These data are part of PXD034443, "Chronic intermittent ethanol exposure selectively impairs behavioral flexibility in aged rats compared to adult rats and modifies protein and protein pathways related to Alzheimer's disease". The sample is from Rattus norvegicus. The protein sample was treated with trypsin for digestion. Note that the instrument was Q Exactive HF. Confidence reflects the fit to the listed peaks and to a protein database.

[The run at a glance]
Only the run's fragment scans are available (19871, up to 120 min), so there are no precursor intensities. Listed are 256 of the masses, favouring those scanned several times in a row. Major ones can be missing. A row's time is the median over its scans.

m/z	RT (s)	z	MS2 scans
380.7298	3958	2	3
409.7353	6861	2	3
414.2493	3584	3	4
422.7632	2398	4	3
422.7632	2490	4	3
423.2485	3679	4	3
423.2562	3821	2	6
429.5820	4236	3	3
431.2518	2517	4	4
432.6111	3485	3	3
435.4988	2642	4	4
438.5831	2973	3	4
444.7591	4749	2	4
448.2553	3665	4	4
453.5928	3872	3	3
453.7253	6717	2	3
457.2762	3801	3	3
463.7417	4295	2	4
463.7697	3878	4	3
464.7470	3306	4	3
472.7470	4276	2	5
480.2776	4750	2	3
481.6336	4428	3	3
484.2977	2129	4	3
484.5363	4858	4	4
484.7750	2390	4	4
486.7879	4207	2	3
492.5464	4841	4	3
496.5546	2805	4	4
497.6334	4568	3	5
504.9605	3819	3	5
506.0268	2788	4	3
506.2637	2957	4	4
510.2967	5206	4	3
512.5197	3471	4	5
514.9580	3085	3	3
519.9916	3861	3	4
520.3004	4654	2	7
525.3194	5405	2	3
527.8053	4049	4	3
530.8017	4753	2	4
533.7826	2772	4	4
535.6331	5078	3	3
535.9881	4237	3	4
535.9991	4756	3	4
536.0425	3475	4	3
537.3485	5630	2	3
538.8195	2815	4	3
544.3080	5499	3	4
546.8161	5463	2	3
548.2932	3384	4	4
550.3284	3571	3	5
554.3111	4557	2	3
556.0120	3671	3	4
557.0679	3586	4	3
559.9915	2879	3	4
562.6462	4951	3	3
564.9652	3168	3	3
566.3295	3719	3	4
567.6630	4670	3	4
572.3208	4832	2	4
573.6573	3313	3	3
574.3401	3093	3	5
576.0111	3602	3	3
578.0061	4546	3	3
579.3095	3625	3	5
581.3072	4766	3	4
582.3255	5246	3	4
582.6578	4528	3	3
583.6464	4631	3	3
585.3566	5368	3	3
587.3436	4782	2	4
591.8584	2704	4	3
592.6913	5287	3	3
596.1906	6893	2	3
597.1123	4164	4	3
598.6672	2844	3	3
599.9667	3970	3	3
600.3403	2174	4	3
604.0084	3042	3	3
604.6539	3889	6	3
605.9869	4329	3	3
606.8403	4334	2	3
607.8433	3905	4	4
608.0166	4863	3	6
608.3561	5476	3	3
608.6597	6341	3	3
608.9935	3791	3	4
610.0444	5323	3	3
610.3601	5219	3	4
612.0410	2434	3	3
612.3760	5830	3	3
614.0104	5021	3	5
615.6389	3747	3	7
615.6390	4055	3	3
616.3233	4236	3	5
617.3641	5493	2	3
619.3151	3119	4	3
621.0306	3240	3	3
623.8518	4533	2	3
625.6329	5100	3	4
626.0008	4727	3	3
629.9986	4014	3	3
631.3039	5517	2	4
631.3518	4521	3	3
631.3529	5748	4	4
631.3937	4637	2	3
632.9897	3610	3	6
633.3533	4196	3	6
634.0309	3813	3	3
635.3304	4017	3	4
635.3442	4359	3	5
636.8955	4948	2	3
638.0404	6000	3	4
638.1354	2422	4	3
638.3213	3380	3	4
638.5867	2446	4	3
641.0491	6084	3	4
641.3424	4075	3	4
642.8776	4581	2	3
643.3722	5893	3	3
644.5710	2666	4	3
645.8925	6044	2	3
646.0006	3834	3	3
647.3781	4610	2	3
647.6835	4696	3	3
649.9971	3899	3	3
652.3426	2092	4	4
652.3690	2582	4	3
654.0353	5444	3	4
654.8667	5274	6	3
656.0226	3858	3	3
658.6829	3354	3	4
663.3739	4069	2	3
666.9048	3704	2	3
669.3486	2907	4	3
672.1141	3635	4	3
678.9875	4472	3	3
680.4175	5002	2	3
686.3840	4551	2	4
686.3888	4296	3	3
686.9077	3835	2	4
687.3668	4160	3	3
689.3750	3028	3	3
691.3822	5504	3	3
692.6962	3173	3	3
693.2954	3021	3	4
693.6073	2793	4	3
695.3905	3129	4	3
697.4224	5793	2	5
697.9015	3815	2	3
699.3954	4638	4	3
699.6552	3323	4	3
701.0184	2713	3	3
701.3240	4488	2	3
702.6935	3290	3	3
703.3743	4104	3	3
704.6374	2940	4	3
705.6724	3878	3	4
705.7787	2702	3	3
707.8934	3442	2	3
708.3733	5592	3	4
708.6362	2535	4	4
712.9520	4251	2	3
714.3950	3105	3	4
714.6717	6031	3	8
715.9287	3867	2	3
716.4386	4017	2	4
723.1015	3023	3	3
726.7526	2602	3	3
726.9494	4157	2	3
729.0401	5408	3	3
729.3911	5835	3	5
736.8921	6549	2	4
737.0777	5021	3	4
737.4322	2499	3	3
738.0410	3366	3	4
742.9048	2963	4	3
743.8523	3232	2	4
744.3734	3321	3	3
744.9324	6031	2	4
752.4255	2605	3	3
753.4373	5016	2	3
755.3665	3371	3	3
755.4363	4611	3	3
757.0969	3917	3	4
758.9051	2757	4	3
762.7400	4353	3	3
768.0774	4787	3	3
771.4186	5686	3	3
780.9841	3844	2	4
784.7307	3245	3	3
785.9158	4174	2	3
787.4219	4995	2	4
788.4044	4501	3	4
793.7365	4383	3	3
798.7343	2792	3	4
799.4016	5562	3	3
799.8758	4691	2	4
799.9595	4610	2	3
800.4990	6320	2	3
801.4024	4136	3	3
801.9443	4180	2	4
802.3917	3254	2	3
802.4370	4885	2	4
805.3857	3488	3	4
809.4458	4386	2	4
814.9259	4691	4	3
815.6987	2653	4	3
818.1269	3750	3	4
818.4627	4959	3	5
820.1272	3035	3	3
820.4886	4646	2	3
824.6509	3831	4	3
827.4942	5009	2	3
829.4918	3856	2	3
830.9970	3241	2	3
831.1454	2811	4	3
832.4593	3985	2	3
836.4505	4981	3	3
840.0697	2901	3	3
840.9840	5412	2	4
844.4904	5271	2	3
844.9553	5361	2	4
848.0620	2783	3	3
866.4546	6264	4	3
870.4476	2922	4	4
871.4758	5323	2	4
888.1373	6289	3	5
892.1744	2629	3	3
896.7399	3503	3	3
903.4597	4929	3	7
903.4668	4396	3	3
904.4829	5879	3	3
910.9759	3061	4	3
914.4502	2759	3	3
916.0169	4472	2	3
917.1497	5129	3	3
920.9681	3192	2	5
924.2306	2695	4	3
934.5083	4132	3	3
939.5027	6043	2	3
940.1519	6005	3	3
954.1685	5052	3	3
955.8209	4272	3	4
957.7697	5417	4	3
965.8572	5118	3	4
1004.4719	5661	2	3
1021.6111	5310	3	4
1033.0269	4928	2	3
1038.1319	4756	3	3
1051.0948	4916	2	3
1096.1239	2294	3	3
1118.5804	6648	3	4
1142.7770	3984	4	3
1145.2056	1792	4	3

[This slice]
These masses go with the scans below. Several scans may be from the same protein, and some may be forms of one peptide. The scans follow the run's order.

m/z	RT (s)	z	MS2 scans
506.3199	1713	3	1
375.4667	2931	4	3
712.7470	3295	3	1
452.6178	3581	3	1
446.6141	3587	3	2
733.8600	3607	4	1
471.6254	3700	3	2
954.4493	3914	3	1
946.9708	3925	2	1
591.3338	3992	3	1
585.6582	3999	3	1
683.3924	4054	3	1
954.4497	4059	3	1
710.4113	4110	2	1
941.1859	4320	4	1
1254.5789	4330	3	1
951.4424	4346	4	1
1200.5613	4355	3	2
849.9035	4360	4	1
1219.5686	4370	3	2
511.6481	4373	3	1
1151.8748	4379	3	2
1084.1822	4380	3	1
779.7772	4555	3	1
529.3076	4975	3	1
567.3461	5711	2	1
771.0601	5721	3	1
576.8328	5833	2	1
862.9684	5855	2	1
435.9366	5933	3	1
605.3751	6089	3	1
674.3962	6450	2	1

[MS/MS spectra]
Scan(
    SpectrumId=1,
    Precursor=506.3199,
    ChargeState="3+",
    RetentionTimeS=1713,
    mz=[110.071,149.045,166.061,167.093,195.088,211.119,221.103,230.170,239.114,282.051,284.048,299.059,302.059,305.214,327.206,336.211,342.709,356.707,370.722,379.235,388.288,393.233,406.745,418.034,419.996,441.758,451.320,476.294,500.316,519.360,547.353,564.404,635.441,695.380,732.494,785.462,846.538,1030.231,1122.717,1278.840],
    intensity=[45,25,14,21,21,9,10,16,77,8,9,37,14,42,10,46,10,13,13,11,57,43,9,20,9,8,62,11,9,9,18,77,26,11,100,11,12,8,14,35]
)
Peak assignments: 110.071 is imm(H), 211.119 is a2+, 221.103 is b2-H2O+, 239.114 is b2+, 305.214 is intact tag, 327.206 is b3-H2O++, 336.211 is b3++, 393.233 is b4++, 441.758 is b5++, 451.320 is y1+, 500.316 is p-H2O+++, 519.360 is internal K(tmtpro)N-CO, 547.353 is internal K(tmtpro)N, 564.404 is y2+, 635.441 is y3+, 732.494 is y4+, 785.462 is b4+, 846.538 is y5+, 1278.840 is y6+
Best hit: THK(tmtpro)NPALK(tmtpro) (almost certain)

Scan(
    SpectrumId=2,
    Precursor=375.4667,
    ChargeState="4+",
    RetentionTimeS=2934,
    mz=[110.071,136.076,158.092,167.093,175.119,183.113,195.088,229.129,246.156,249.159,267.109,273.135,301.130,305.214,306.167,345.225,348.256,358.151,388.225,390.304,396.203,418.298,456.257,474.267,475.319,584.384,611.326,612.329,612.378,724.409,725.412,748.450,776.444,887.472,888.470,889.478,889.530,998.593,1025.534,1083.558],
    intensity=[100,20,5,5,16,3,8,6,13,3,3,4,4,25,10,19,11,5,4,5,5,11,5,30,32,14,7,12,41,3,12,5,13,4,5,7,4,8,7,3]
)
Peak assignments: 110.071 is imm(H), 136.076 is imm(Y), 158.092 is y1-NH3+, 167.093 is internal GH-CO, 175.119 is y1+, 195.088 is internal GH, 229.129 is y2-NH3+, 246.156 is y2+, 267.109 is internal HE, 273.135 is internal HY-CO, 301.130 is internal HY, 305.214 is intact tag, 306.167 is y5++, 345.225 is y3+, 358.151 is internal GHY, 388.225 is b4++, 390.304 is a1+, 418.298 is b1+, 456.257 is y4-H2O+, 474.267 is y4+, 475.319 is b2+, 584.384 is a3+, 611.326 is y5+, 612.378 is b3+, 724.409 is y6+, 887.472 is y7+
Best hit: (tmtpro)-LGHYLHEVAR (almost certain)

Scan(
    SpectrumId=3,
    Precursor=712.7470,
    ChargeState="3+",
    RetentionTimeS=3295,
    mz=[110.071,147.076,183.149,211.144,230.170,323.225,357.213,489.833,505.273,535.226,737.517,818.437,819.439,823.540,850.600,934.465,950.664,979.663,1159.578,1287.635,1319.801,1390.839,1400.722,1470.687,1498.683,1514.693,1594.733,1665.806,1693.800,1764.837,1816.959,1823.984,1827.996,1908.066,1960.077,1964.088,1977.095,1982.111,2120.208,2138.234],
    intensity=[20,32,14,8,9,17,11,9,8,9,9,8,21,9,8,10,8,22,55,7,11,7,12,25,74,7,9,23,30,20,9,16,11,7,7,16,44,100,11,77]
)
Peak assignments: 489.833 is b3++, 505.273 is y4+, 737.517 is b1+, 818.437 is y7+, 850.600 is b2+, 950.664 is a3+
Best hit: (tmtpro)-K(tmtpro)LQPQDALETQTR (highly likely)

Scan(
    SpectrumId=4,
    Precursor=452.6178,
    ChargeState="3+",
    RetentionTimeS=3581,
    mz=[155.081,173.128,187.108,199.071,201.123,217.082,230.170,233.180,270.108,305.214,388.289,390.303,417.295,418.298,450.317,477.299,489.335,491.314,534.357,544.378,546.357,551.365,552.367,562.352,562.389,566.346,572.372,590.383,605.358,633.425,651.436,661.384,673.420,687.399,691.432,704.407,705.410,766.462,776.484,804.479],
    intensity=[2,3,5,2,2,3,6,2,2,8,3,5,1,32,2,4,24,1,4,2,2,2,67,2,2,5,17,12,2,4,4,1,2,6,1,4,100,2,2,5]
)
Peak assignments: 173.128 is internal VT-CO, 199.071 is internal TD-H2O, 201.123 is internal VT, 217.082 is internal TD, 305.214 is intact tag, 390.303 is a1+, 418.298 is b1+, 489.335 is b2+, 534.357 is y2-H2O+, 552.367 is y2+, 562.389 is a3+, 572.372 is b3-H2O+, 590.383 is b3+, 633.425 is y3-H2O+, 651.436 is y3+, 687.399 is b4-H2O+, 705.410 is b4+, 766.462 is y4+, 776.484 is a5+, 804.479 is b5+
Best hit: (tmtpro)-LATDVTK(tmtpro) (almost certain)

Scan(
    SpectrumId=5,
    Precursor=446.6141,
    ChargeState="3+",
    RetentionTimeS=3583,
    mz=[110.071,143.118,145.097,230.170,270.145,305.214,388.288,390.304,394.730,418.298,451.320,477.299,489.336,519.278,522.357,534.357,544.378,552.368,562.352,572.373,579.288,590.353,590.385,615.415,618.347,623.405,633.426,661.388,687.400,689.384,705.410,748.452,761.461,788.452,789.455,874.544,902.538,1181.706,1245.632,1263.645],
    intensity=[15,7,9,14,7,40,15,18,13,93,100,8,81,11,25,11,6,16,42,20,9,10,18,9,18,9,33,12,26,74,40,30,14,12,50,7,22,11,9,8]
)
Compared with scan 4, this peptide measures about 18.01 Da lighter. Shared peaks include that scan's b1+, b2+, b3+ and b4+. Shifted by that mass: that scan's y2+ to 534.357, y3+ to 633.426, y4+ to 748.452.
Peak assignments: 305.214 is intact tag, 390.304 is a1+, 418.298 is b1+, 451.320 is y1+, 489.336 is b2+, 534.357 is y2+, 572.373 is b3-H2O+, 590.385 is b3+, 615.415 is y3-H2O+, 633.426 is y3+, 687.400 is b4-H2O+, 705.410 is b4+, 748.452 is y4+
Best hit: (tmtpro)-LATDVT(-h2o)K(tmtpro) (about even)

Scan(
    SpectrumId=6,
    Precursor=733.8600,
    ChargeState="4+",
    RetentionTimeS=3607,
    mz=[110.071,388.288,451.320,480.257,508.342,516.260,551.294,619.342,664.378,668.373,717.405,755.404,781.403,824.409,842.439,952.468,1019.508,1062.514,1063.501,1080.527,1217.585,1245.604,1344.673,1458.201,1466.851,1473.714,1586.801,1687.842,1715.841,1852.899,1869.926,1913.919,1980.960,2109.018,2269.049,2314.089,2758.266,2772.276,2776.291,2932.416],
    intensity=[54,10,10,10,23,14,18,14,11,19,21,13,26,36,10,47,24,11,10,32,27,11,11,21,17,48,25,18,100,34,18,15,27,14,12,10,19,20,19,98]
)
Peak assignments: 110.071 is imm(H), 480.257 is y4+, 551.294 is y5+, 619.342 is b3+, 664.378 is y6+, 824.409 is y7+, 952.468 is y8+, 1019.508 is b6+, 1062.514 is y9-H2O+, 1063.501 is y9-NH3+, 1080.527 is y9+, 1217.585 is y10+, 1245.604 is b8+, 1344.673 is b9+, 1473.714 is b10+, 1586.801 is b11+, 1687.842 is a12+, 1715.841 is b12+, 1852.899 is b13+, 1913.919 is y16+, 1980.960 is b14+, 2109.018 is b15+, 2269.049 is b16+, 2314.089 is y19+, 2932.416 is p+
Best hit: (tmtpro)-QGEERDPEVELEHQQC(cam)LAAFSR (almost certain)

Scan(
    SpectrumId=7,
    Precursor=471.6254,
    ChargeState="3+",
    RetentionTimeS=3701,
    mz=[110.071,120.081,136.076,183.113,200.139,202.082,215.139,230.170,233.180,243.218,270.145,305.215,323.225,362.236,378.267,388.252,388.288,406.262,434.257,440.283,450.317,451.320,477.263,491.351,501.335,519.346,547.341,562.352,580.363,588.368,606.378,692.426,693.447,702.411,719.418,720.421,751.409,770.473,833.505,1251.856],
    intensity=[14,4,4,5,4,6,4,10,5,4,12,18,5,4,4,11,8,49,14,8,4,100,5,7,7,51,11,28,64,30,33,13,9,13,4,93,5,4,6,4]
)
Peak assignments: 202.082 is internal SN, 305.215 is intact tag, 378.267 is a1+, 406.262 is b1+, 451.320 is y1+, 491.351 is a2+, 501.335 is b2-H2O+, 519.346 is b2+, 562.352 is y2-H2O+, 580.363 is y2+, 588.368 is b3-H2O+, 606.378 is b3+, 692.426 is a4+, 693.447 is y3+, 702.411 is b4-H2O+, 720.421 is b4+, 833.505 is b5+
Best hit: (tmtpro)-TLSNLEK(tmtpro) (almost certain)

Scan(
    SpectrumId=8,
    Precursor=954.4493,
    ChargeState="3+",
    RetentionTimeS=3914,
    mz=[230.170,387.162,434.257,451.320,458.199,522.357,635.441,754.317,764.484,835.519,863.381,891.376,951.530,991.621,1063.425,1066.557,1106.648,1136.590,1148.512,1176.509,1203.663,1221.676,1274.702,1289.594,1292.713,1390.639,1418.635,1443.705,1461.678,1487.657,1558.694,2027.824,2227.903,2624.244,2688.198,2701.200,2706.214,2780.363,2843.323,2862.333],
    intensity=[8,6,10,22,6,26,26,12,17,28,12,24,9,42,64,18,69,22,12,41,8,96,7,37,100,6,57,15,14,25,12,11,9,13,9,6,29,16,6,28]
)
Peak assignments: 387.162 is internal DDR, 434.257 is b1+, 451.320 is y1+, 458.199 is internal ADDR, 522.357 is y2+, 635.441 is y3+, 754.317 is b3+, 764.484 is y4+, 835.519 is y5+, 863.381 is a4+, 891.376 is b4+, 991.621 is y6+, 1063.425 is b6+, 1106.648 is y7+, 1148.512 is a7+, 1176.509 is b7+, 1203.663 is y8-H2O+, 1221.676 is y8+, 1274.702 is y9-H2O+, 1289.594 is b8+, 1292.713 is y9+, 1390.639 is a9+, 1418.635 is b9+, 1443.705 is y10+
Best hit: (tmtpro)-EC(cam)C(cam)HGDLLEC(triox)ADDRAELAK(tmtpro) (highly likely)

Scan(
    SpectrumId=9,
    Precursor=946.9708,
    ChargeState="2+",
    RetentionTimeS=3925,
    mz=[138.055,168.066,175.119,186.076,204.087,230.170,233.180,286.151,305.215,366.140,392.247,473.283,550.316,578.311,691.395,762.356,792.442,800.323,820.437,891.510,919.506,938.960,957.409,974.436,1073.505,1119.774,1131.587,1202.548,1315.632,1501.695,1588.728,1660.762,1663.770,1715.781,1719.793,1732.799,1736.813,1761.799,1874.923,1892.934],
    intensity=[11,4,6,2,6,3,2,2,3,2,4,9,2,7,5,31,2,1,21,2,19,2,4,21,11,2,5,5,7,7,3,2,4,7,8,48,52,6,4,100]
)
Peak assignments: 175.119 is y1+, 286.151 is y2-NH3+, 305.215 is intact tag, 392.247 is b1+, 473.283 is y4+, 550.316 is a3+, 578.311 is b3+, 691.395 is b4+, 762.356 is y6+, 792.442 is a5+, 820.437 is b5+, 891.510 is a6+, 919.506 is b6+, 957.409 is y8-NH3+, 974.436 is y8+, 1073.505 is y9+, 1131.587 is b8+, 1202.548 is y10+, 1315.632 is y11+, 1501.695 is y13+, 1892.934 is p+
Best hit: (tmtpro)-SGELEVPDC(cam)EGLQR (almost certain)

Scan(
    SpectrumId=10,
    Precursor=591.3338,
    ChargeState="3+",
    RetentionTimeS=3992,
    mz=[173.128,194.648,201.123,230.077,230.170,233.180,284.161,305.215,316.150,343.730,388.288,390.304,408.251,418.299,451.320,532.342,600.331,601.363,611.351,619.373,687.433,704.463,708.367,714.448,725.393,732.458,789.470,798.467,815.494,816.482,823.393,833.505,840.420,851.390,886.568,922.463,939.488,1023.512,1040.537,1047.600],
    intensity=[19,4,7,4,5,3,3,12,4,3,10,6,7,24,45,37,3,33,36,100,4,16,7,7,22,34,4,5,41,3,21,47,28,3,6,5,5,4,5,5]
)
Peak assignments: 173.128 is internal SI-CO, 201.123 is internal SI, 230.077 is internal DN, 305.215 is intact tag, 316.150 is internal TVD, 390.304 is a1+, 418.299 is b1+, 451.320 is y1+, 532.342 is b2+, 601.363 is b3-H2O+, 611.351 is y2+, 619.373 is b3+, 704.463 is a4+, 708.367 is y3-NH3+, 714.448 is b4-H2O+, 725.393 is y3+, 732.458 is b4+, 815.494 is b5-H2O+, 816.482 is b5-NH3+, 823.393 is y4-NH3+, 833.505 is b5+, 840.420 is y4+, 922.463 is y5-NH3+, 939.488 is y5+, 1023.512 is y6-NH3+, 1040.537 is y6+, 1047.600 is b7+
Best hit: (tmtpro)-INSITVDNC(cam)K(tmtpro) (almost certain)

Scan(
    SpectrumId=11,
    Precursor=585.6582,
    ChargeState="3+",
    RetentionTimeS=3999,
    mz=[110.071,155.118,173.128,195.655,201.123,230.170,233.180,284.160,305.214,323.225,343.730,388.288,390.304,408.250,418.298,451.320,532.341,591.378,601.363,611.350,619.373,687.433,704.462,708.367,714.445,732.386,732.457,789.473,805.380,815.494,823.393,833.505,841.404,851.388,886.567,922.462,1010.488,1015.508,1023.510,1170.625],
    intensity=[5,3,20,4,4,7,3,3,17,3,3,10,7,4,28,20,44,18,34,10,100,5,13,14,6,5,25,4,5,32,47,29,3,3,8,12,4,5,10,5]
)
Relative to scan 10, the neutral mass is about 17.03 Da lighter. Shared peaks include scan 10's b1+, b2+, b3+, b4+, b5+, y1+ and y2+. Moved by the same mass: that scan's y3+ to 708.367, y4+ to 823.393, y5+ to 922.462, y6+ to 1023.510.
Peak assignments: 173.128 is internal SI-CO, 201.123 is internal SI, 305.214 is intact tag, 390.304 is a1+, 418.298 is b1+, 451.320 is y1+, 532.341 is b2+, 591.378 is a3+, 601.363 is b3-H2O+, 611.350 is y2+, 619.373 is b3+, 704.462 is a4+, 708.367 is y3+, 714.445 is b4-H2O+, 732.457 is b4+, 805.380 is y4-H2O+, 815.494 is b5-H2O+, 823.393 is y4+, 833.505 is b5+, 922.462 is y5+, 1023.510 is y6+
Best hit: (tmtpro)-INSITVDN(-nh3)C(cam)K(tmtpro) (more likely than not)

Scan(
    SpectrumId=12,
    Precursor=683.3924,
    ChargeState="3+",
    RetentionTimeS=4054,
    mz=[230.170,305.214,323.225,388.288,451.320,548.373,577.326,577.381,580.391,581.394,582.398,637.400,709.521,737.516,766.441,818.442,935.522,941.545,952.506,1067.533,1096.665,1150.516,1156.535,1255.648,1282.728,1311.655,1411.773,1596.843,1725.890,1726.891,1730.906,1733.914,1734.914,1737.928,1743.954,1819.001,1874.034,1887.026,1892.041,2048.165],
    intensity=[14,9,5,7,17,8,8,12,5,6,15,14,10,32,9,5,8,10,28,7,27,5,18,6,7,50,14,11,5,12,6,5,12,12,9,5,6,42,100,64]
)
Peak assignments: 305.214 is intact tag, 451.320 is y1+, 637.400 is y2+, 709.521 is a1+, 737.516 is b1+, 766.441 is y3+, 952.506 is y5+, 1067.533 is y6+, 1096.665 is b4+, 1282.728 is b6+, 1311.655 is y8+, 1411.773 is b7+, 2048.165 is p+
Best hit: (tmtpro)-K(tmtpro)PFDGEEWK(tmtpro) (almost certain)

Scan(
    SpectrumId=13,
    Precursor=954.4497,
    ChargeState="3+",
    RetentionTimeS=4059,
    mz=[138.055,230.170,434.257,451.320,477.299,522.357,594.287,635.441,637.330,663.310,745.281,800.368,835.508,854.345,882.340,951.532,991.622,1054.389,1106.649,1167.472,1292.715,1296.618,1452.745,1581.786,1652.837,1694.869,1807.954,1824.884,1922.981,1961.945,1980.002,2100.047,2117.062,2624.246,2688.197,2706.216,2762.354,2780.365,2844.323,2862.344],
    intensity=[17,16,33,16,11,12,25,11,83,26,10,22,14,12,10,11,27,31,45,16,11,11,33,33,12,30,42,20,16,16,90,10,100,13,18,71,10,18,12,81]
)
The same precursor as scan 8, but 2 min later. A modification may sit on another residue here, which would move the fragments between the two sites. The peaks in common include that scan's b1+, y1+, y2+, y3+, y6+, y7+ and y9+.
Peak assignments: 434.257 is b1+, 451.320 is y1+, 522.357 is y2+, 635.441 is y3+, 745.281 is b3+, 854.345 is a4+, 882.340 is b4+, 991.622 is y6+, 1054.389 is b6+, 1106.649 is y7+, 1167.472 is b7+, 1292.715 is y9+, 1452.745 is y10+, 1581.786 is y11+, 1694.869 is y12+, 1807.954 is y13+, 1922.981 is y14+, 1980.002 is y15+, 2100.047 is y16-NH3+, 2117.062 is y16+
Best hit: (tmtpro)-EC(triox)C(cam)HGDLLEC(cam)ADDRAELAK(tmtpro) (highly likely)

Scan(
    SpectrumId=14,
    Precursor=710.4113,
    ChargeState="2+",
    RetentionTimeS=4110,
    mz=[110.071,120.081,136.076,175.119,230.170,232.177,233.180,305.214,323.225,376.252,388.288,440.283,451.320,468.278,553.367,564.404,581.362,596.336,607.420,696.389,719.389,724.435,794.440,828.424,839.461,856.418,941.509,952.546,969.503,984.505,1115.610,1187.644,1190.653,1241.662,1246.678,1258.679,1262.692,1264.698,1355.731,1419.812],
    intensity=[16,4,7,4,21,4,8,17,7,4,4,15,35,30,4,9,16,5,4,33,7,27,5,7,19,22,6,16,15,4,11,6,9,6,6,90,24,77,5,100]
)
Peak assignments: 136.076 is imm(Y), 305.214 is intact tag, 440.283 is a1+, 451.320 is y1+, 468.278 is b1+, 553.367 is a2+, 581.362 is b2+, 839.461 is y5+, 941.509 is a6+, 952.546 is y6+, 969.503 is b6+, 1419.812 is p+
Best hit: (tmtpro)-YLGM(ox)PSK(tmtpro) (highly likely)

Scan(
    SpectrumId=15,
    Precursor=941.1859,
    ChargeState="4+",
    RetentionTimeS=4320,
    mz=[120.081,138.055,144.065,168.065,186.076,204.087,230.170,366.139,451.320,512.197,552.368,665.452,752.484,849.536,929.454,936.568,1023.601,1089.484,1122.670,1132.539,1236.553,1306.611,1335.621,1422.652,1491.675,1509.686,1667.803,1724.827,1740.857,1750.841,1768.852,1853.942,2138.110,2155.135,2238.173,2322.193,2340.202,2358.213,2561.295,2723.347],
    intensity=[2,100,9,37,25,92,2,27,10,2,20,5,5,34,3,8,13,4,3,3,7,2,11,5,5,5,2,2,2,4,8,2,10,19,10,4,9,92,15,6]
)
Peak assignments: 120.081 is imm(F), 138.055 is oxonium HexNAc fragment, 144.065 is oxonium HexNAc fragment, 168.065 is oxonium HexNAc-2H2O, 186.076 is oxonium HexNAc-H2O, 204.087 is oxonium HexNAc, 366.139 is oxonium HexHexNAc, 451.320 is y1+, 512.197 is oxonium HexHexNAcFuc, 552.368 is y2+, 665.452 is y3+, 752.484 is y4+, 849.536 is y5+, 936.568 is y6+, 1023.601 is y7+, 1122.670 is y8+, 1132.539 is b7+, 1306.611 is b9+, 2155.135 is Y0+, 2358.213 is Y1+, 2561.295 is Y2+, 2723.347 is Y3+
Best hit: (tmtpro)-GN(HexNAc4Hex4Fuc1)YSC(cam)FVSSPSITK(tmtpro) (highly likely)

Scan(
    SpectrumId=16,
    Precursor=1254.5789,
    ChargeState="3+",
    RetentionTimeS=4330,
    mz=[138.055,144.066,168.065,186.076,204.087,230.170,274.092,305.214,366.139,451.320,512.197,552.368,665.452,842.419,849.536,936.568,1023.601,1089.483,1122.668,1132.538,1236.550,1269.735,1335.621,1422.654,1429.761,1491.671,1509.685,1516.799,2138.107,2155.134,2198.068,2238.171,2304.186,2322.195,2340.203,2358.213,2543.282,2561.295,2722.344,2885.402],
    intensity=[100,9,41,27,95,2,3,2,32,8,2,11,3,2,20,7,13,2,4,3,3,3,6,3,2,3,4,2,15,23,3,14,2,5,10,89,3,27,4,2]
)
Peak assignments: 138.055 is oxonium HexNAc fragment, 144.066 is oxonium HexNAc fragment, 168.065 is oxonium HexNAc-2H2O, 186.076 is oxonium HexNAc-H2O, 204.087 is oxonium HexNAc, 305.214 is intact tag, 366.139 is oxonium HexHexNAc, 451.320 is y1+, 512.197 is oxonium HexHexNAcFuc, 552.368 is y2+, 665.452 is y3+, 849.536 is y5+, 936.568 is y6+, 1023.601 is y7+, 1122.668 is y8+, 1132.538 is b7+, 1269.735 is y9+, 1429.761 is y10+, 1516.799 is y11+, 2155.134 is Y0+, 2358.213 is Y1+, 2561.295 is Y2+, 2885.402 is Y4+
Best hit: (tmtpro)-GN(HexNAc4Hex4Fuc1)YSC(cam)FVSSPSITK(tmtpro) (highly likely)

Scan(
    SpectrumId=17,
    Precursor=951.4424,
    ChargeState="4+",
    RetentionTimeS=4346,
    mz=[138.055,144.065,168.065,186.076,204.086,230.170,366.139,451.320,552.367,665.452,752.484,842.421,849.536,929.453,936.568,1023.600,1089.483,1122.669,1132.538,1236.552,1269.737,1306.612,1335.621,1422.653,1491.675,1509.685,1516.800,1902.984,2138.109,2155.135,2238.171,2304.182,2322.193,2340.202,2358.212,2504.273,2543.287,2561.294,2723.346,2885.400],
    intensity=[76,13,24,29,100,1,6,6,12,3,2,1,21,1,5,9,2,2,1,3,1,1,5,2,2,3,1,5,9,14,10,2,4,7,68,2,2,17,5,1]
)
Peak assignments: 138.055 is oxonium HexNAc fragment, 144.065 is oxonium HexNAc fragment, 168.065 is oxonium HexNAc-2H2O, 186.076 is oxonium HexNAc-H2O, 204.086 is oxonium HexNAc, 366.139 is oxonium HexHexNAc, 451.320 is y1+, 552.367 is y2+, 665.452 is y3+, 752.484 is y4+, 849.536 is y5+, 936.568 is y6+, 1023.600 is y7+, 1122.669 is y8+, 1132.538 is b7+, 1269.737 is y9+, 1306.612 is b9+, 1516.800 is y11+, 2155.135 is Y0+, 2358.212 is Y1+, 2504.273 is Y1+Fuc+, 2561.294 is Y2+, 2723.346 is Y3+, 2885.400 is Y4+
Best hit: (tmtpro)-GN(HexNAc5Hex3Fuc1)YSC(cam)FVSSPSITK(tmtpro) (highly likely)

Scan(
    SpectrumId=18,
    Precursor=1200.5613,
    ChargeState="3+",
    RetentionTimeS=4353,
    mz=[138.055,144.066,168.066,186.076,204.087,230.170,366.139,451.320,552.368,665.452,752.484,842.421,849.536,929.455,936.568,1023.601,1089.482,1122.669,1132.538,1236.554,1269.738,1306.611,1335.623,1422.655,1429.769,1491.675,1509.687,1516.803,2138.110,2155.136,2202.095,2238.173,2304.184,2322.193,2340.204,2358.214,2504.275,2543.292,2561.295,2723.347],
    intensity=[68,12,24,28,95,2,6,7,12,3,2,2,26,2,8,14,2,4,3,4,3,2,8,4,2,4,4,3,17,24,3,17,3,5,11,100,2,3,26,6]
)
Peak assignments: 138.055 is oxonium HexNAc fragment, 144.066 is oxonium HexNAc fragment, 168.066 is oxonium HexNAc-2H2O, 186.076 is oxonium HexNAc-H2O, 204.087 is oxonium HexNAc, 366.139 is oxonium HexHexNAc, 451.320 is y1+, 552.368 is y2+, 665.452 is y3+, 752.484 is y4+, 849.536 is y5+, 936.568 is y6+, 1023.601 is y7+, 1122.669 is y8+, 1132.538 is b7+, 1269.738 is y9+, 1306.611 is b9+, 1429.769 is y10+, 1516.803 is y11+, 2155.136 is Y0+, 2358.214 is Y1+, 2504.275 is Y1+Fuc+, 2561.295 is Y2+, 2723.347 is Y3+
Best hit: (tmtpro)-GN(HexNAc4Hex3Fuc1)YSC(cam)FVSSPSITK(tmtpro) (highly likely)

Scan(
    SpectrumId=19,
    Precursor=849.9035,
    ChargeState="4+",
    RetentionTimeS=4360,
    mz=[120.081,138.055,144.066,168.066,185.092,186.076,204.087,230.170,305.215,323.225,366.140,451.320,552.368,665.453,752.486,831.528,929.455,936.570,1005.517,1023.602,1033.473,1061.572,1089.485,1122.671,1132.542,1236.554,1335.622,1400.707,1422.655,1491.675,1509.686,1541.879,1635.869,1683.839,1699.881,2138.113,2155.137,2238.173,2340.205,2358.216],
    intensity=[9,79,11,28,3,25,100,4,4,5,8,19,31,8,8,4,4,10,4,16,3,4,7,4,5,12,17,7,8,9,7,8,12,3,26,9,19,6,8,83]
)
Peak assignments: 120.081 is imm(F), 138.055 is oxonium HexNAc fragment, 144.066 is oxonium HexNAc fragment, 168.066 is oxonium HexNAc-2H2O, 185.092 is internal SP, 186.076 is oxonium HexNAc-H2O, 204.087 is oxonium HexNAc, 305.215 is intact tag, 366.140 is oxonium HexHexNAc, 451.320 is y1+, 552.368 is y2+, 665.453 is y3+, 752.486 is y4+, 831.528 is y5-H2O+, 936.570 is y6+, 1023.602 is y7+, 1033.473 is b6+, 1122.671 is y8+, 1132.542 is b7+, 2155.137 is Y0+, 2358.216 is Y1+
Best hit: (tmtpro)-GN(HexNAc3Hex3Fuc1)YSC(cam)FVSSPSITK(tmtpro) (highly likely)

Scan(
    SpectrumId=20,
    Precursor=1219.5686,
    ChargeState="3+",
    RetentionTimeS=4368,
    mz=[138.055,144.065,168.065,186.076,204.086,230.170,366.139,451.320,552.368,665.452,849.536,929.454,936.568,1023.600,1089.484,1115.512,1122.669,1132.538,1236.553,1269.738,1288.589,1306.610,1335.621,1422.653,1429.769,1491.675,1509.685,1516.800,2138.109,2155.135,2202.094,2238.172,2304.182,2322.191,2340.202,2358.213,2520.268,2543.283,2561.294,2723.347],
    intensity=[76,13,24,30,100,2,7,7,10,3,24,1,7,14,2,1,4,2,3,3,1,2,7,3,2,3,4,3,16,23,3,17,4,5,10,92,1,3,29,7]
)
Peak assignments: 138.055 is oxonium HexNAc fragment, 144.065 is oxonium HexNAc fragment, 168.065 is oxonium HexNAc-2H2O, 186.076 is oxonium HexNAc-H2O, 204.086 is oxonium HexNAc, 366.139 is oxonium HexHexNAc, 451.320 is y1+, 552.368 is y2+, 665.452 is y3+, 849.536 is y5+, 936.568 is y6+, 1023.600 is y7+, 1115.512 is b7-NH3+, 1122.669 is y8+, 1132.538 is b7+, 1269.738 is y9+, 1288.589 is b9-H2O+, 1306.610 is b9+, 1429.769 is y10+, 1516.800 is y11+, 2155.135 is Y0+, 2358.213 is Y1+, 2561.294 is Y2+, 2723.347 is Y3+
Best hit: (tmtpro)-GN(HexNAc5Hex3)YSC(cam)FVSSPSITK(tmtpro) (highly likely)

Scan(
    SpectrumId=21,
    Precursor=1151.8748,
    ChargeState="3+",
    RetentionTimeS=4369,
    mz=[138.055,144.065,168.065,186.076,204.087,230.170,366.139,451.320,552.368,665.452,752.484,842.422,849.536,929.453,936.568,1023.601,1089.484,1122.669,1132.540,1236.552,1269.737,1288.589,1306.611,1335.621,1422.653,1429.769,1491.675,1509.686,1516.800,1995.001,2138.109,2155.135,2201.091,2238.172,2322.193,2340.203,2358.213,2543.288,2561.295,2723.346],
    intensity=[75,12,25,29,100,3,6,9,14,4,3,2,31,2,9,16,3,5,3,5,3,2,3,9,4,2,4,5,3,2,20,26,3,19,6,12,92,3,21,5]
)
Peak assignments: 138.055 is oxonium HexNAc fragment, 144.065 is oxonium HexNAc fragment, 168.065 is oxonium HexNAc-2H2O, 186.076 is oxonium HexNAc-H2O, 204.087 is oxonium HexNAc, 366.139 is oxonium HexHexNAc, 451.320 is y1+, 552.368 is y2+, 665.452 is y3+, 752.484 is y4+, 849.536 is y5+, 936.568 is y6+, 1023.601 is y7+, 1122.669 is y8+, 1132.540 is b7+, 1269.737 is y9+, 1288.589 is b9-H2O+, 1306.611 is b9+, 1429.769 is y10+, 1516.800 is y11+, 2155.135 is Y0+, 2358.213 is Y1+, 2561.295 is Y2+, 2723.346 is Y3+
Best hit: (tmtpro)-GN(HexNAc4Hex3)YSC(cam)FVSSPSITK(tmtpro) (highly likely)

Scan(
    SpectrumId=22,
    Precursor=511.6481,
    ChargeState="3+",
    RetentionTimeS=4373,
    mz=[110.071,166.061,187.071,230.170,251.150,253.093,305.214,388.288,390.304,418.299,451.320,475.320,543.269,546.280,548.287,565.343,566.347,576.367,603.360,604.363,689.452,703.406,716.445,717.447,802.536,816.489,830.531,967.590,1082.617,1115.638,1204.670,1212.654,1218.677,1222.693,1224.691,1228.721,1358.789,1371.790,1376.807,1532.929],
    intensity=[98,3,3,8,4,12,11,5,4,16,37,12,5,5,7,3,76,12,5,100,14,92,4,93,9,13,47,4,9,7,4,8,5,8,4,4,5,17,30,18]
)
Peak assignments: 110.071 is imm(H), 187.071 is internal GE, 251.150 is internal LH, 253.093 is internal HD, 305.214 is intact tag, 390.304 is a1+, 418.299 is b1+, 451.320 is y1+, 475.320 is b2+, 566.347 is y2+, 576.367 is a3+, 604.363 is b3+, 689.452 is a4+, 703.406 is y3+, 717.447 is b4+, 802.536 is a5+, 816.489 is y4+, 830.531 is b5+, 967.590 is b6+, 1082.617 is b7+, 1115.638 is y7+, 1532.929 is p+
Best hit: (tmtpro)-LGELLHDK(tmtpro) (almost certain)

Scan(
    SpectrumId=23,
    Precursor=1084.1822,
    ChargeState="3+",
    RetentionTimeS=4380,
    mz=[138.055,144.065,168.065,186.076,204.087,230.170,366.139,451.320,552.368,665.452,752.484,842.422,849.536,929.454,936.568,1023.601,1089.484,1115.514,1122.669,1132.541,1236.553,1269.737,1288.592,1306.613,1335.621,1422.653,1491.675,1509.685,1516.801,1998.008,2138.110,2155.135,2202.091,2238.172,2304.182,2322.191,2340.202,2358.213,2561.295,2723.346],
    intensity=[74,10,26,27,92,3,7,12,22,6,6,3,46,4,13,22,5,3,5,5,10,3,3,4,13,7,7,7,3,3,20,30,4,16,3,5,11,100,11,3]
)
Peak assignments: 138.055 is oxonium HexNAc fragment, 144.065 is oxonium HexNAc fragment, 168.065 is oxonium HexNAc-2H2O, 186.076 is oxonium HexNAc-H2O, 204.087 is oxonium HexNAc, 366.139 is oxonium HexHexNAc, 451.320 is y1+, 552.368 is y2+, 665.452 is y3+, 752.484 is y4+, 849.536 is y5+, 936.568 is y6+, 1023.601 is y7+, 1115.514 is b7-NH3+, 1122.669 is y8+, 1132.541 is b7+, 1269.737 is y9+, 1288.592 is b9-H2O+, 1306.613 is b9+, 1516.801 is y11+, 2155.135 is Y0+, 2358.213 is Y1+, 2561.295 is Y2+, 2723.346 is Y3+
Best hit: (tmtpro)-GN(HexNAc3Hex3)YSC(cam)FVSSPSITK(tmtpro) (highly likely)

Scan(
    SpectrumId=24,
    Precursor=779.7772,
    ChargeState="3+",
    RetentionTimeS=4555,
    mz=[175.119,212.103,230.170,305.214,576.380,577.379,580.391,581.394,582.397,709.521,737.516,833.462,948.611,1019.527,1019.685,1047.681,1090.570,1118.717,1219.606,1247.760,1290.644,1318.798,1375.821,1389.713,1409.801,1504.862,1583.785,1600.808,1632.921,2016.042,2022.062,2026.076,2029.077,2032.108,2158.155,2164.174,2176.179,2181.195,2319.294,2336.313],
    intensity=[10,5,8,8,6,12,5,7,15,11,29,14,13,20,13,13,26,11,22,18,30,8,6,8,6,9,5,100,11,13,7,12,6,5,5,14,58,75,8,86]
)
Peak assignments: 175.119 is y1+, 212.103 is internal PN, 305.214 is intact tag, 709.521 is a1+, 737.516 is b1+, 833.462 is y7+, 948.611 is b3+, 1019.527 is y9+, 1019.685 is a4+, 1047.681 is b4+, 1090.570 is y10+, 1118.717 is b5+, 1219.606 is y11+, 1247.760 is b6+, 1290.644 is y12+, 1318.798 is b7+, 1375.821 is b8+, 1389.713 is y13+, 1504.862 is b9+, 1583.785 is y15-NH3+, 1600.808 is y15+, 1632.921 is b10+
Best hit: (tmtpro)-K(tmtpro)PNVAEAGEQFAQLAR (almost certain)

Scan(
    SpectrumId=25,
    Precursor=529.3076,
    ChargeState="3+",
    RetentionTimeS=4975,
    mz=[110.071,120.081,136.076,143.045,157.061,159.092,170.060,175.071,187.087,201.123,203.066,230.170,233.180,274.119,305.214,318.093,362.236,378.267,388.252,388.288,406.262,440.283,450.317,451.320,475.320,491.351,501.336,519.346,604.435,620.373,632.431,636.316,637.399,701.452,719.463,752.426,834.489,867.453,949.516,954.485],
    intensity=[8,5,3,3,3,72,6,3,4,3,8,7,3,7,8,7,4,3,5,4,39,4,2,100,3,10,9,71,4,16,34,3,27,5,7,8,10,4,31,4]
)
Peak assignments: 159.092 is imm(W), 175.071 is internal SD-CO, 201.123 is internal LS, 203.066 is internal SD, 305.214 is intact tag, 318.093 is internal SDD, 378.267 is a1+, 406.262 is b1+, 451.320 is y1+, 491.351 is a2+, 501.336 is b2-H2O+, 519.346 is b2+, 604.435 is a3+, 620.373 is y2-NH3+, 632.431 is b3+, 637.399 is y2+, 701.452 is b4-H2O+, 719.463 is b4+, 752.426 is y3+, 834.489 is b5+, 867.453 is y4+, 949.516 is b6+, 954.485 is y5+
Best hit: (tmtpro)-TILSDDWK(tmtpro) (almost certain)

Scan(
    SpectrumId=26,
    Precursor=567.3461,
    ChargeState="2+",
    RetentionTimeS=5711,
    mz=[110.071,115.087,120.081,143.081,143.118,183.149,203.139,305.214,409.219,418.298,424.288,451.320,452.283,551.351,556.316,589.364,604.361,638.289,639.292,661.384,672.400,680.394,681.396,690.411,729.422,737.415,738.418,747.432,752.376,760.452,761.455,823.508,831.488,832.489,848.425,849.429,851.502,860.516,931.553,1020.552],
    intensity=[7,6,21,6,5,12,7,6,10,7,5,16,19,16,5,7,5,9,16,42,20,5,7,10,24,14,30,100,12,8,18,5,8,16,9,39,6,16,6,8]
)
Peak assignments: 203.139 is y2+, 305.214 is intact tag, 418.298 is b1+, 589.364 is b3+, 672.400 is b4-H2O+, 690.411 is b4+, 729.422 is b5-H2O+, 747.432 is b5+, 860.516 is b6+, 931.553 is b7+
Best hit: (tmtpro)-LGNTGIAAL (almost certain)

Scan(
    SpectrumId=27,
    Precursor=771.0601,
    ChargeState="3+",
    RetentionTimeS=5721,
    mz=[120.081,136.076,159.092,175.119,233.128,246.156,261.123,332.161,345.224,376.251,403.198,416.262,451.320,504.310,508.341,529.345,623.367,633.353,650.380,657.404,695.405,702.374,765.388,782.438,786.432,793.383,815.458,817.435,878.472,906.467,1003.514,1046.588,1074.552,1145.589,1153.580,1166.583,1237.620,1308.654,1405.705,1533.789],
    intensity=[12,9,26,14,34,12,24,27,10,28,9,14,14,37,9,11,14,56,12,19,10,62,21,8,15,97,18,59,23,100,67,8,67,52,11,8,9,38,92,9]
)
Peak assignments: 136.076 is imm(Y), 159.092 is imm(W), 175.119 is y1+, 233.128 is internal PY-CO, 246.156 is y2+, 261.123 is internal PY, 332.161 is internal PYA, 345.224 is y3+, 376.251 is b1+, 403.198 is internal PYAA, 416.262 is y4+, 504.310 is b2+, 529.345 is y5+, 633.353 is b3+, 657.404 is y6+, 765.388 is p-NH3+++, 793.383 is b4+, 817.435 is y7+, 878.472 is a5+, 906.467 is b5+, 1003.514 is b6+, 1074.552 is y9+, 1145.589 is y10+, 1166.583 is b7+, 1237.620 is b8+, 1308.654 is b9+, 1405.705 is y12+
Best hit: (tmtpro)-AQEC(cam)LPYAAWC(cam)QLAVAR (almost certain)
Looks chimeric with: (tmtpro)-FATASADGQIFIYDGK(tmtpro) [z=3] - 451.320 is y1+, 508.341 is y2+, 623.367 is y3+, 695.405 is b4+, 782.438 is b5+, 786.432 is y4+, 1046.588 is y6+, 1153.580 is b9+

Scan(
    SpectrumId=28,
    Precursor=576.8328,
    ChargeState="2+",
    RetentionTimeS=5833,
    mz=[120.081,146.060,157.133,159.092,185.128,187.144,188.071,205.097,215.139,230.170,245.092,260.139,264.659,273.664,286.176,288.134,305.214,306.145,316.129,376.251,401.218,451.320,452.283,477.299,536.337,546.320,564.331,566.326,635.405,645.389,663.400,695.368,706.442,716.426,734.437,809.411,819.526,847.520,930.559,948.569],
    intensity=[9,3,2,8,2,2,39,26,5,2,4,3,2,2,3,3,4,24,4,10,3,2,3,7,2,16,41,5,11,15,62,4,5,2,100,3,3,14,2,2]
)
Peak assignments: 157.133 is internal AL-CO, 159.092 is imm(W), 185.128 is internal AL, 187.144 is internal LT-CO, 205.097 is y1+, 215.139 is internal LT, 286.176 is internal ALT, 288.134 is y2-H2O+, 305.214 is intact tag, 306.145 is y2+, 376.251 is b1+, 401.218 is y3-H2O+, 477.299 is b2+, 536.337 is a3+, 546.320 is b3-H2O+, 564.331 is b3+, 635.405 is a4+, 645.389 is b4-H2O+, 663.400 is b4+, 706.442 is a5+, 716.426 is b5-H2O+, 734.437 is b5+, 819.526 is a6+, 847.520 is b6+, 930.559 is b7-H2O+, 948.569 is b7+
Best hit: (tmtpro)-ATSVALTW (almost certain)

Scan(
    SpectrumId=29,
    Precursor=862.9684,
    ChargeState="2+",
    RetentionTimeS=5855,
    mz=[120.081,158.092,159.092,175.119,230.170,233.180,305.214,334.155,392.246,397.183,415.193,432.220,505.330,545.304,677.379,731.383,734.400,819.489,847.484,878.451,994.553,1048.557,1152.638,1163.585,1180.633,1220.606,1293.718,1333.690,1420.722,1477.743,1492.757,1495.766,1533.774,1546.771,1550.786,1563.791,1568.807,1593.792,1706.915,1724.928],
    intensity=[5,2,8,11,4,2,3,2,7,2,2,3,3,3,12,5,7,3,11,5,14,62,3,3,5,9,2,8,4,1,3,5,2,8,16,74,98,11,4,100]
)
Peak assignments: 120.081 is imm(F), 158.092 is y1-NH3+, 159.092 is imm(W), 175.119 is y1+, 305.214 is intact tag, 392.246 is b1+, 415.193 is y3-NH3+, 432.220 is y3+, 505.330 is b2+, 545.304 is y4+, 677.379 is b4+, 731.383 is y5+, 734.400 is b5+, 819.489 is a6+, 847.484 is b6+, 878.451 is y6+, 994.553 is b7+, 1048.557 is y8+, 1152.638 is a8+, 1163.585 is y9+, 1180.633 is b8+, 1220.606 is y10+, 1293.718 is b9+, 1333.690 is y11+, 1724.928 is p+
Best hit: (tmtpro)-SLGDGIFWIQER (almost certain)

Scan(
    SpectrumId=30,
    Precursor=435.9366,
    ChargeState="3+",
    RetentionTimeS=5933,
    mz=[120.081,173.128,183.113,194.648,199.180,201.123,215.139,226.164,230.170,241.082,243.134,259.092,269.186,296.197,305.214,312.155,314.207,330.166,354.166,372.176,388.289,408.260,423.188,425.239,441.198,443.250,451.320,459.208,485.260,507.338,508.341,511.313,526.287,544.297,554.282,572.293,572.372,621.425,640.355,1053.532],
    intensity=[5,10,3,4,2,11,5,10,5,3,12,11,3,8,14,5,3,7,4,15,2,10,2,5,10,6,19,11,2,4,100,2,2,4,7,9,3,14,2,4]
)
Peak assignments: 173.128 is a2+, 183.113 is b2-H2O+, 201.123 is b2+, 215.139 is internal LE-CO, 226.164 is y1++, 241.082 is internal EE-H2O, 243.134 is internal LE, 259.092 is internal EE, 296.197 is b3-H2O+, 305.214 is intact tag, 312.155 is internal SLE-H2O, 314.207 is b3+, 330.166 is internal SLE, 354.166 is internal LEE-H2O, 372.176 is internal LEE, 425.239 is b4-H2O+, 443.250 is b4+, 451.320 is y1+, 459.208 is internal SLEE, 485.260 is internal LEEL, 508.341 is y2+, 544.297 is a5+, 554.282 is b5-H2O+, 572.293 is b5+, 621.425 is y3+
Best hit: LSLEELLGK(tmtpro) (almost certain)

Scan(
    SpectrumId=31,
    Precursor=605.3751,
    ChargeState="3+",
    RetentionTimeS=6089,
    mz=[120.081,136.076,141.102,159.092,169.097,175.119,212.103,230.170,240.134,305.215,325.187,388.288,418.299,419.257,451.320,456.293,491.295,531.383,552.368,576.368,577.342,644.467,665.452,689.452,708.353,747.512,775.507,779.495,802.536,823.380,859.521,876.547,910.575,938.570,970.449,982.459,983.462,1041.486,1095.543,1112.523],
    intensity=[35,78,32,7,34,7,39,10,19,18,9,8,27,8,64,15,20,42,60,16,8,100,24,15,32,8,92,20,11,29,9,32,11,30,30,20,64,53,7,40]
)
Peak assignments: 136.076 is imm(Y), 212.103 is internal PN, 305.215 is intact tag, 325.187 is internal PNL, 418.299 is b1+, 451.320 is y1+, 531.383 is b2+, 552.368 is y2+, 644.467 is b3+, 665.452 is y3+, 747.512 is a4+, 775.507 is b4+, 779.495 is y4+, 859.521 is y5-NH3+, 876.547 is y5+, 910.575 is a5+, 938.570 is b5+
Best hit: (tmtpro)-LLLMYPNLTK(tmtpro) (almost certain)

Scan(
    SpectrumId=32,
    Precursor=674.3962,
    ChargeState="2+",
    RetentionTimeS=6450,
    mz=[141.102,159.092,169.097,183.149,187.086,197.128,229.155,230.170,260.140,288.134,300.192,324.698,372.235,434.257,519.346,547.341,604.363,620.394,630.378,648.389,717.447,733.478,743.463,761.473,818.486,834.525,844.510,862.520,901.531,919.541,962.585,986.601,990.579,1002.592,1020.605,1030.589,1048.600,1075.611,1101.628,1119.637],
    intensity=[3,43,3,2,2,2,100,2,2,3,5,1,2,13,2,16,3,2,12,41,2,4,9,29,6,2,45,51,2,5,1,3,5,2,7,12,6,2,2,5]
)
Peak assignments: 141.102 is internal AP-CO, 159.092 is imm(W), 169.097 is internal AP, 229.155 is y2+, 260.140 is internal TW-CO, 288.134 is internal TW, 300.192 is y3+, 434.257 is b1+, 519.346 is a2+, 547.341 is b2+, 620.394 is a3+, 630.378 is b3-H2O+, 648.389 is b3+, 733.478 is a4+, 743.463 is b4-H2O+, 761.473 is b4+, 834.525 is a5+, 844.510 is b5-H2O+, 862.520 is b5+, 1020.605 is a6+, 1030.589 is b6-H2O+, 1048.600 is b6+, 1101.628 is b7-H2O+, 1119.637 is b7+
Best hit: (tmtpro)-ELTITWAPL (almost certain)

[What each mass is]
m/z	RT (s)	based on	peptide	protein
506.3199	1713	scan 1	THK(tmtpro)NPALK(tmtpro)	Cap1
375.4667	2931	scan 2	(tmtpro)-LGHYLHEVAR	Alb
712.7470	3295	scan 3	(tmtpro)-K(tmtpro)LQPQDALETQTR	Rnmt
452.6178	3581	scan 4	(tmtpro)-LATDVTK(tmtpro)	Alb
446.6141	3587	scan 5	(tmtpro)-LATDVT(-h2o)K(tmtpro) (uncertain)	Alb, if the peptide is right
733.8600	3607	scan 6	(tmtpro)-QGEERDPEVELEHQQC(cam)LAAFSR	Naa35
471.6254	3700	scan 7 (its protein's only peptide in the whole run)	(tmtpro)-TLSNLEK(tmtpro)	Ccdc22 (rests on one peptide)
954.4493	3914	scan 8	(tmtpro)-EC(cam)C(cam)HGDLLEC(triox)ADDRAELAK(tmtpro)	Alb
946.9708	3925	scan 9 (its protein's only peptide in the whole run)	(tmtpro)-SGELEVPDC(cam)EGLQR	Spns1 (rests on one peptide)
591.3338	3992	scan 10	(tmtpro)-INSITVDNC(cam)K(tmtpro)	Cap1
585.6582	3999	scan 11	(tmtpro)-INSITVDN(-nh3)C(cam)K(tmtpro) (uncertain)	Cap1, if the peptide is right
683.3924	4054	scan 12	(tmtpro)-K(tmtpro)PFDGEEWK(tmtpro)	Cntn1
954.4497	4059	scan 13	(tmtpro)-EC(triox)C(cam)HGDLLEC(cam)ADDRAELAK(tmtpro)	Alb
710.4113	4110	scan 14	(tmtpro)-YLGM(ox)PSK(tmtpro)	Dpp10
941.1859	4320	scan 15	(tmtpro)-GN(HexNAc4Hex4Fuc1)YSC(cam)FVSSPSITK(tmtpro)	Cntn1
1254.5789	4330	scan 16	(tmtpro)-GN(HexNAc4Hex4Fuc1)YSC(cam)FVSSPSITK(tmtpro)	Cntn1
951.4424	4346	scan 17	(tmtpro)-GN(HexNAc5Hex3Fuc1)YSC(cam)FVSSPSITK(tmtpro)	Cntn1
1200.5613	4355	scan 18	(tmtpro)-GN(HexNAc4Hex3Fuc1)YSC(cam)FVSSPSITK(tmtpro)	Cntn1
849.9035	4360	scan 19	(tmtpro)-GN(HexNAc3Hex3Fuc1)YSC(cam)FVSSPSITK(tmtpro)	Cntn1
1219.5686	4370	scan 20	(tmtpro)-GN(HexNAc5Hex3)YSC(cam)FVSSPSITK(tmtpro)	Cntn1
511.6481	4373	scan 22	(tmtpro)-LGELLHDK(tmtpro)	Naa35
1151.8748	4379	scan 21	(tmtpro)-GN(HexNAc4Hex3)YSC(cam)FVSSPSITK(tmtpro)	Cntn1
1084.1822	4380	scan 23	(tmtpro)-GN(HexNAc3Hex3)YSC(cam)FVSSPSITK(tmtpro)	Cntn1
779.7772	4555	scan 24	(tmtpro)-K(tmtpro)PNVAEAGEQFAQLAR	F8a1
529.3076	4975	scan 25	(tmtpro)-TILSDDWK(tmtpro)	Cntn1
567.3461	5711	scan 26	(tmtpro)-LGNTGIAAL	Rnh1
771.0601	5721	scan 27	(tmtpro)-AQEC(cam)LPYAAWC(cam)QLAVAR	F8a1
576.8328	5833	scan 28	(tmtpro)-ATSVALTW	Cntn1
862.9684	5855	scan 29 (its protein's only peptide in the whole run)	(tmtpro)-SLGDGIFWIQER	Mblac2 (rests on one peptide)
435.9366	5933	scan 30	LSLEELLGK(tmtpro)	Dpp10
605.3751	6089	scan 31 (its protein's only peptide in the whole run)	(tmtpro)-LLLMYPNLTK(tmtpro)	Tmem214 (rests on one peptide)
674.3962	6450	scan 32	(tmtpro)-ELTITWAPL	Cntn1

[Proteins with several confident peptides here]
- Scans 1 and 10: 2 peptides of Adenylyl cyclase-associated protein 1 (Cap1, Q08163). These scans cover residues 279-286 and 366-375 of its 474 residues. Scan 11 may belong here too.
- Scans 2, 4, 8 and 13: 3 peptides of Albumin (Alb, P02770). These scans cover residues 159-168, 258-264 and 268-286 of its 608 residues. Scan 5 may belong here too.
- Scans 6 and 22: 2 peptides of N-alpha-acetyltransferase 35, NatC auxiliary subunit (Naa35, Q6DKG0). These scans cover residues 45-52 and 215-236 of its 725 residues.
- Scans 12, 15, 16, 17, 18, 19, 20, 21, 23, 25, 28 and 32: 5 peptides of Contactin-1 (Cntn1, Q63198). These scans cover residues 207-220, 619-626, 645-652, 724-732 and 749-757 of its 1021 residues.
- Scans 14 and 30: 2 peptides of Inactive dipeptidyl peptidase 10 (Dpp10, Q6Q629). These scans cover residues 69-77 and 691-697 of its 796 residues.
- Scans 24 and 27: 2 peptides of 40-kDa huntingtin-associated protein (F8a1, M0RDU0). These scans cover residues 40-55 and 59-75 of its 381 residues.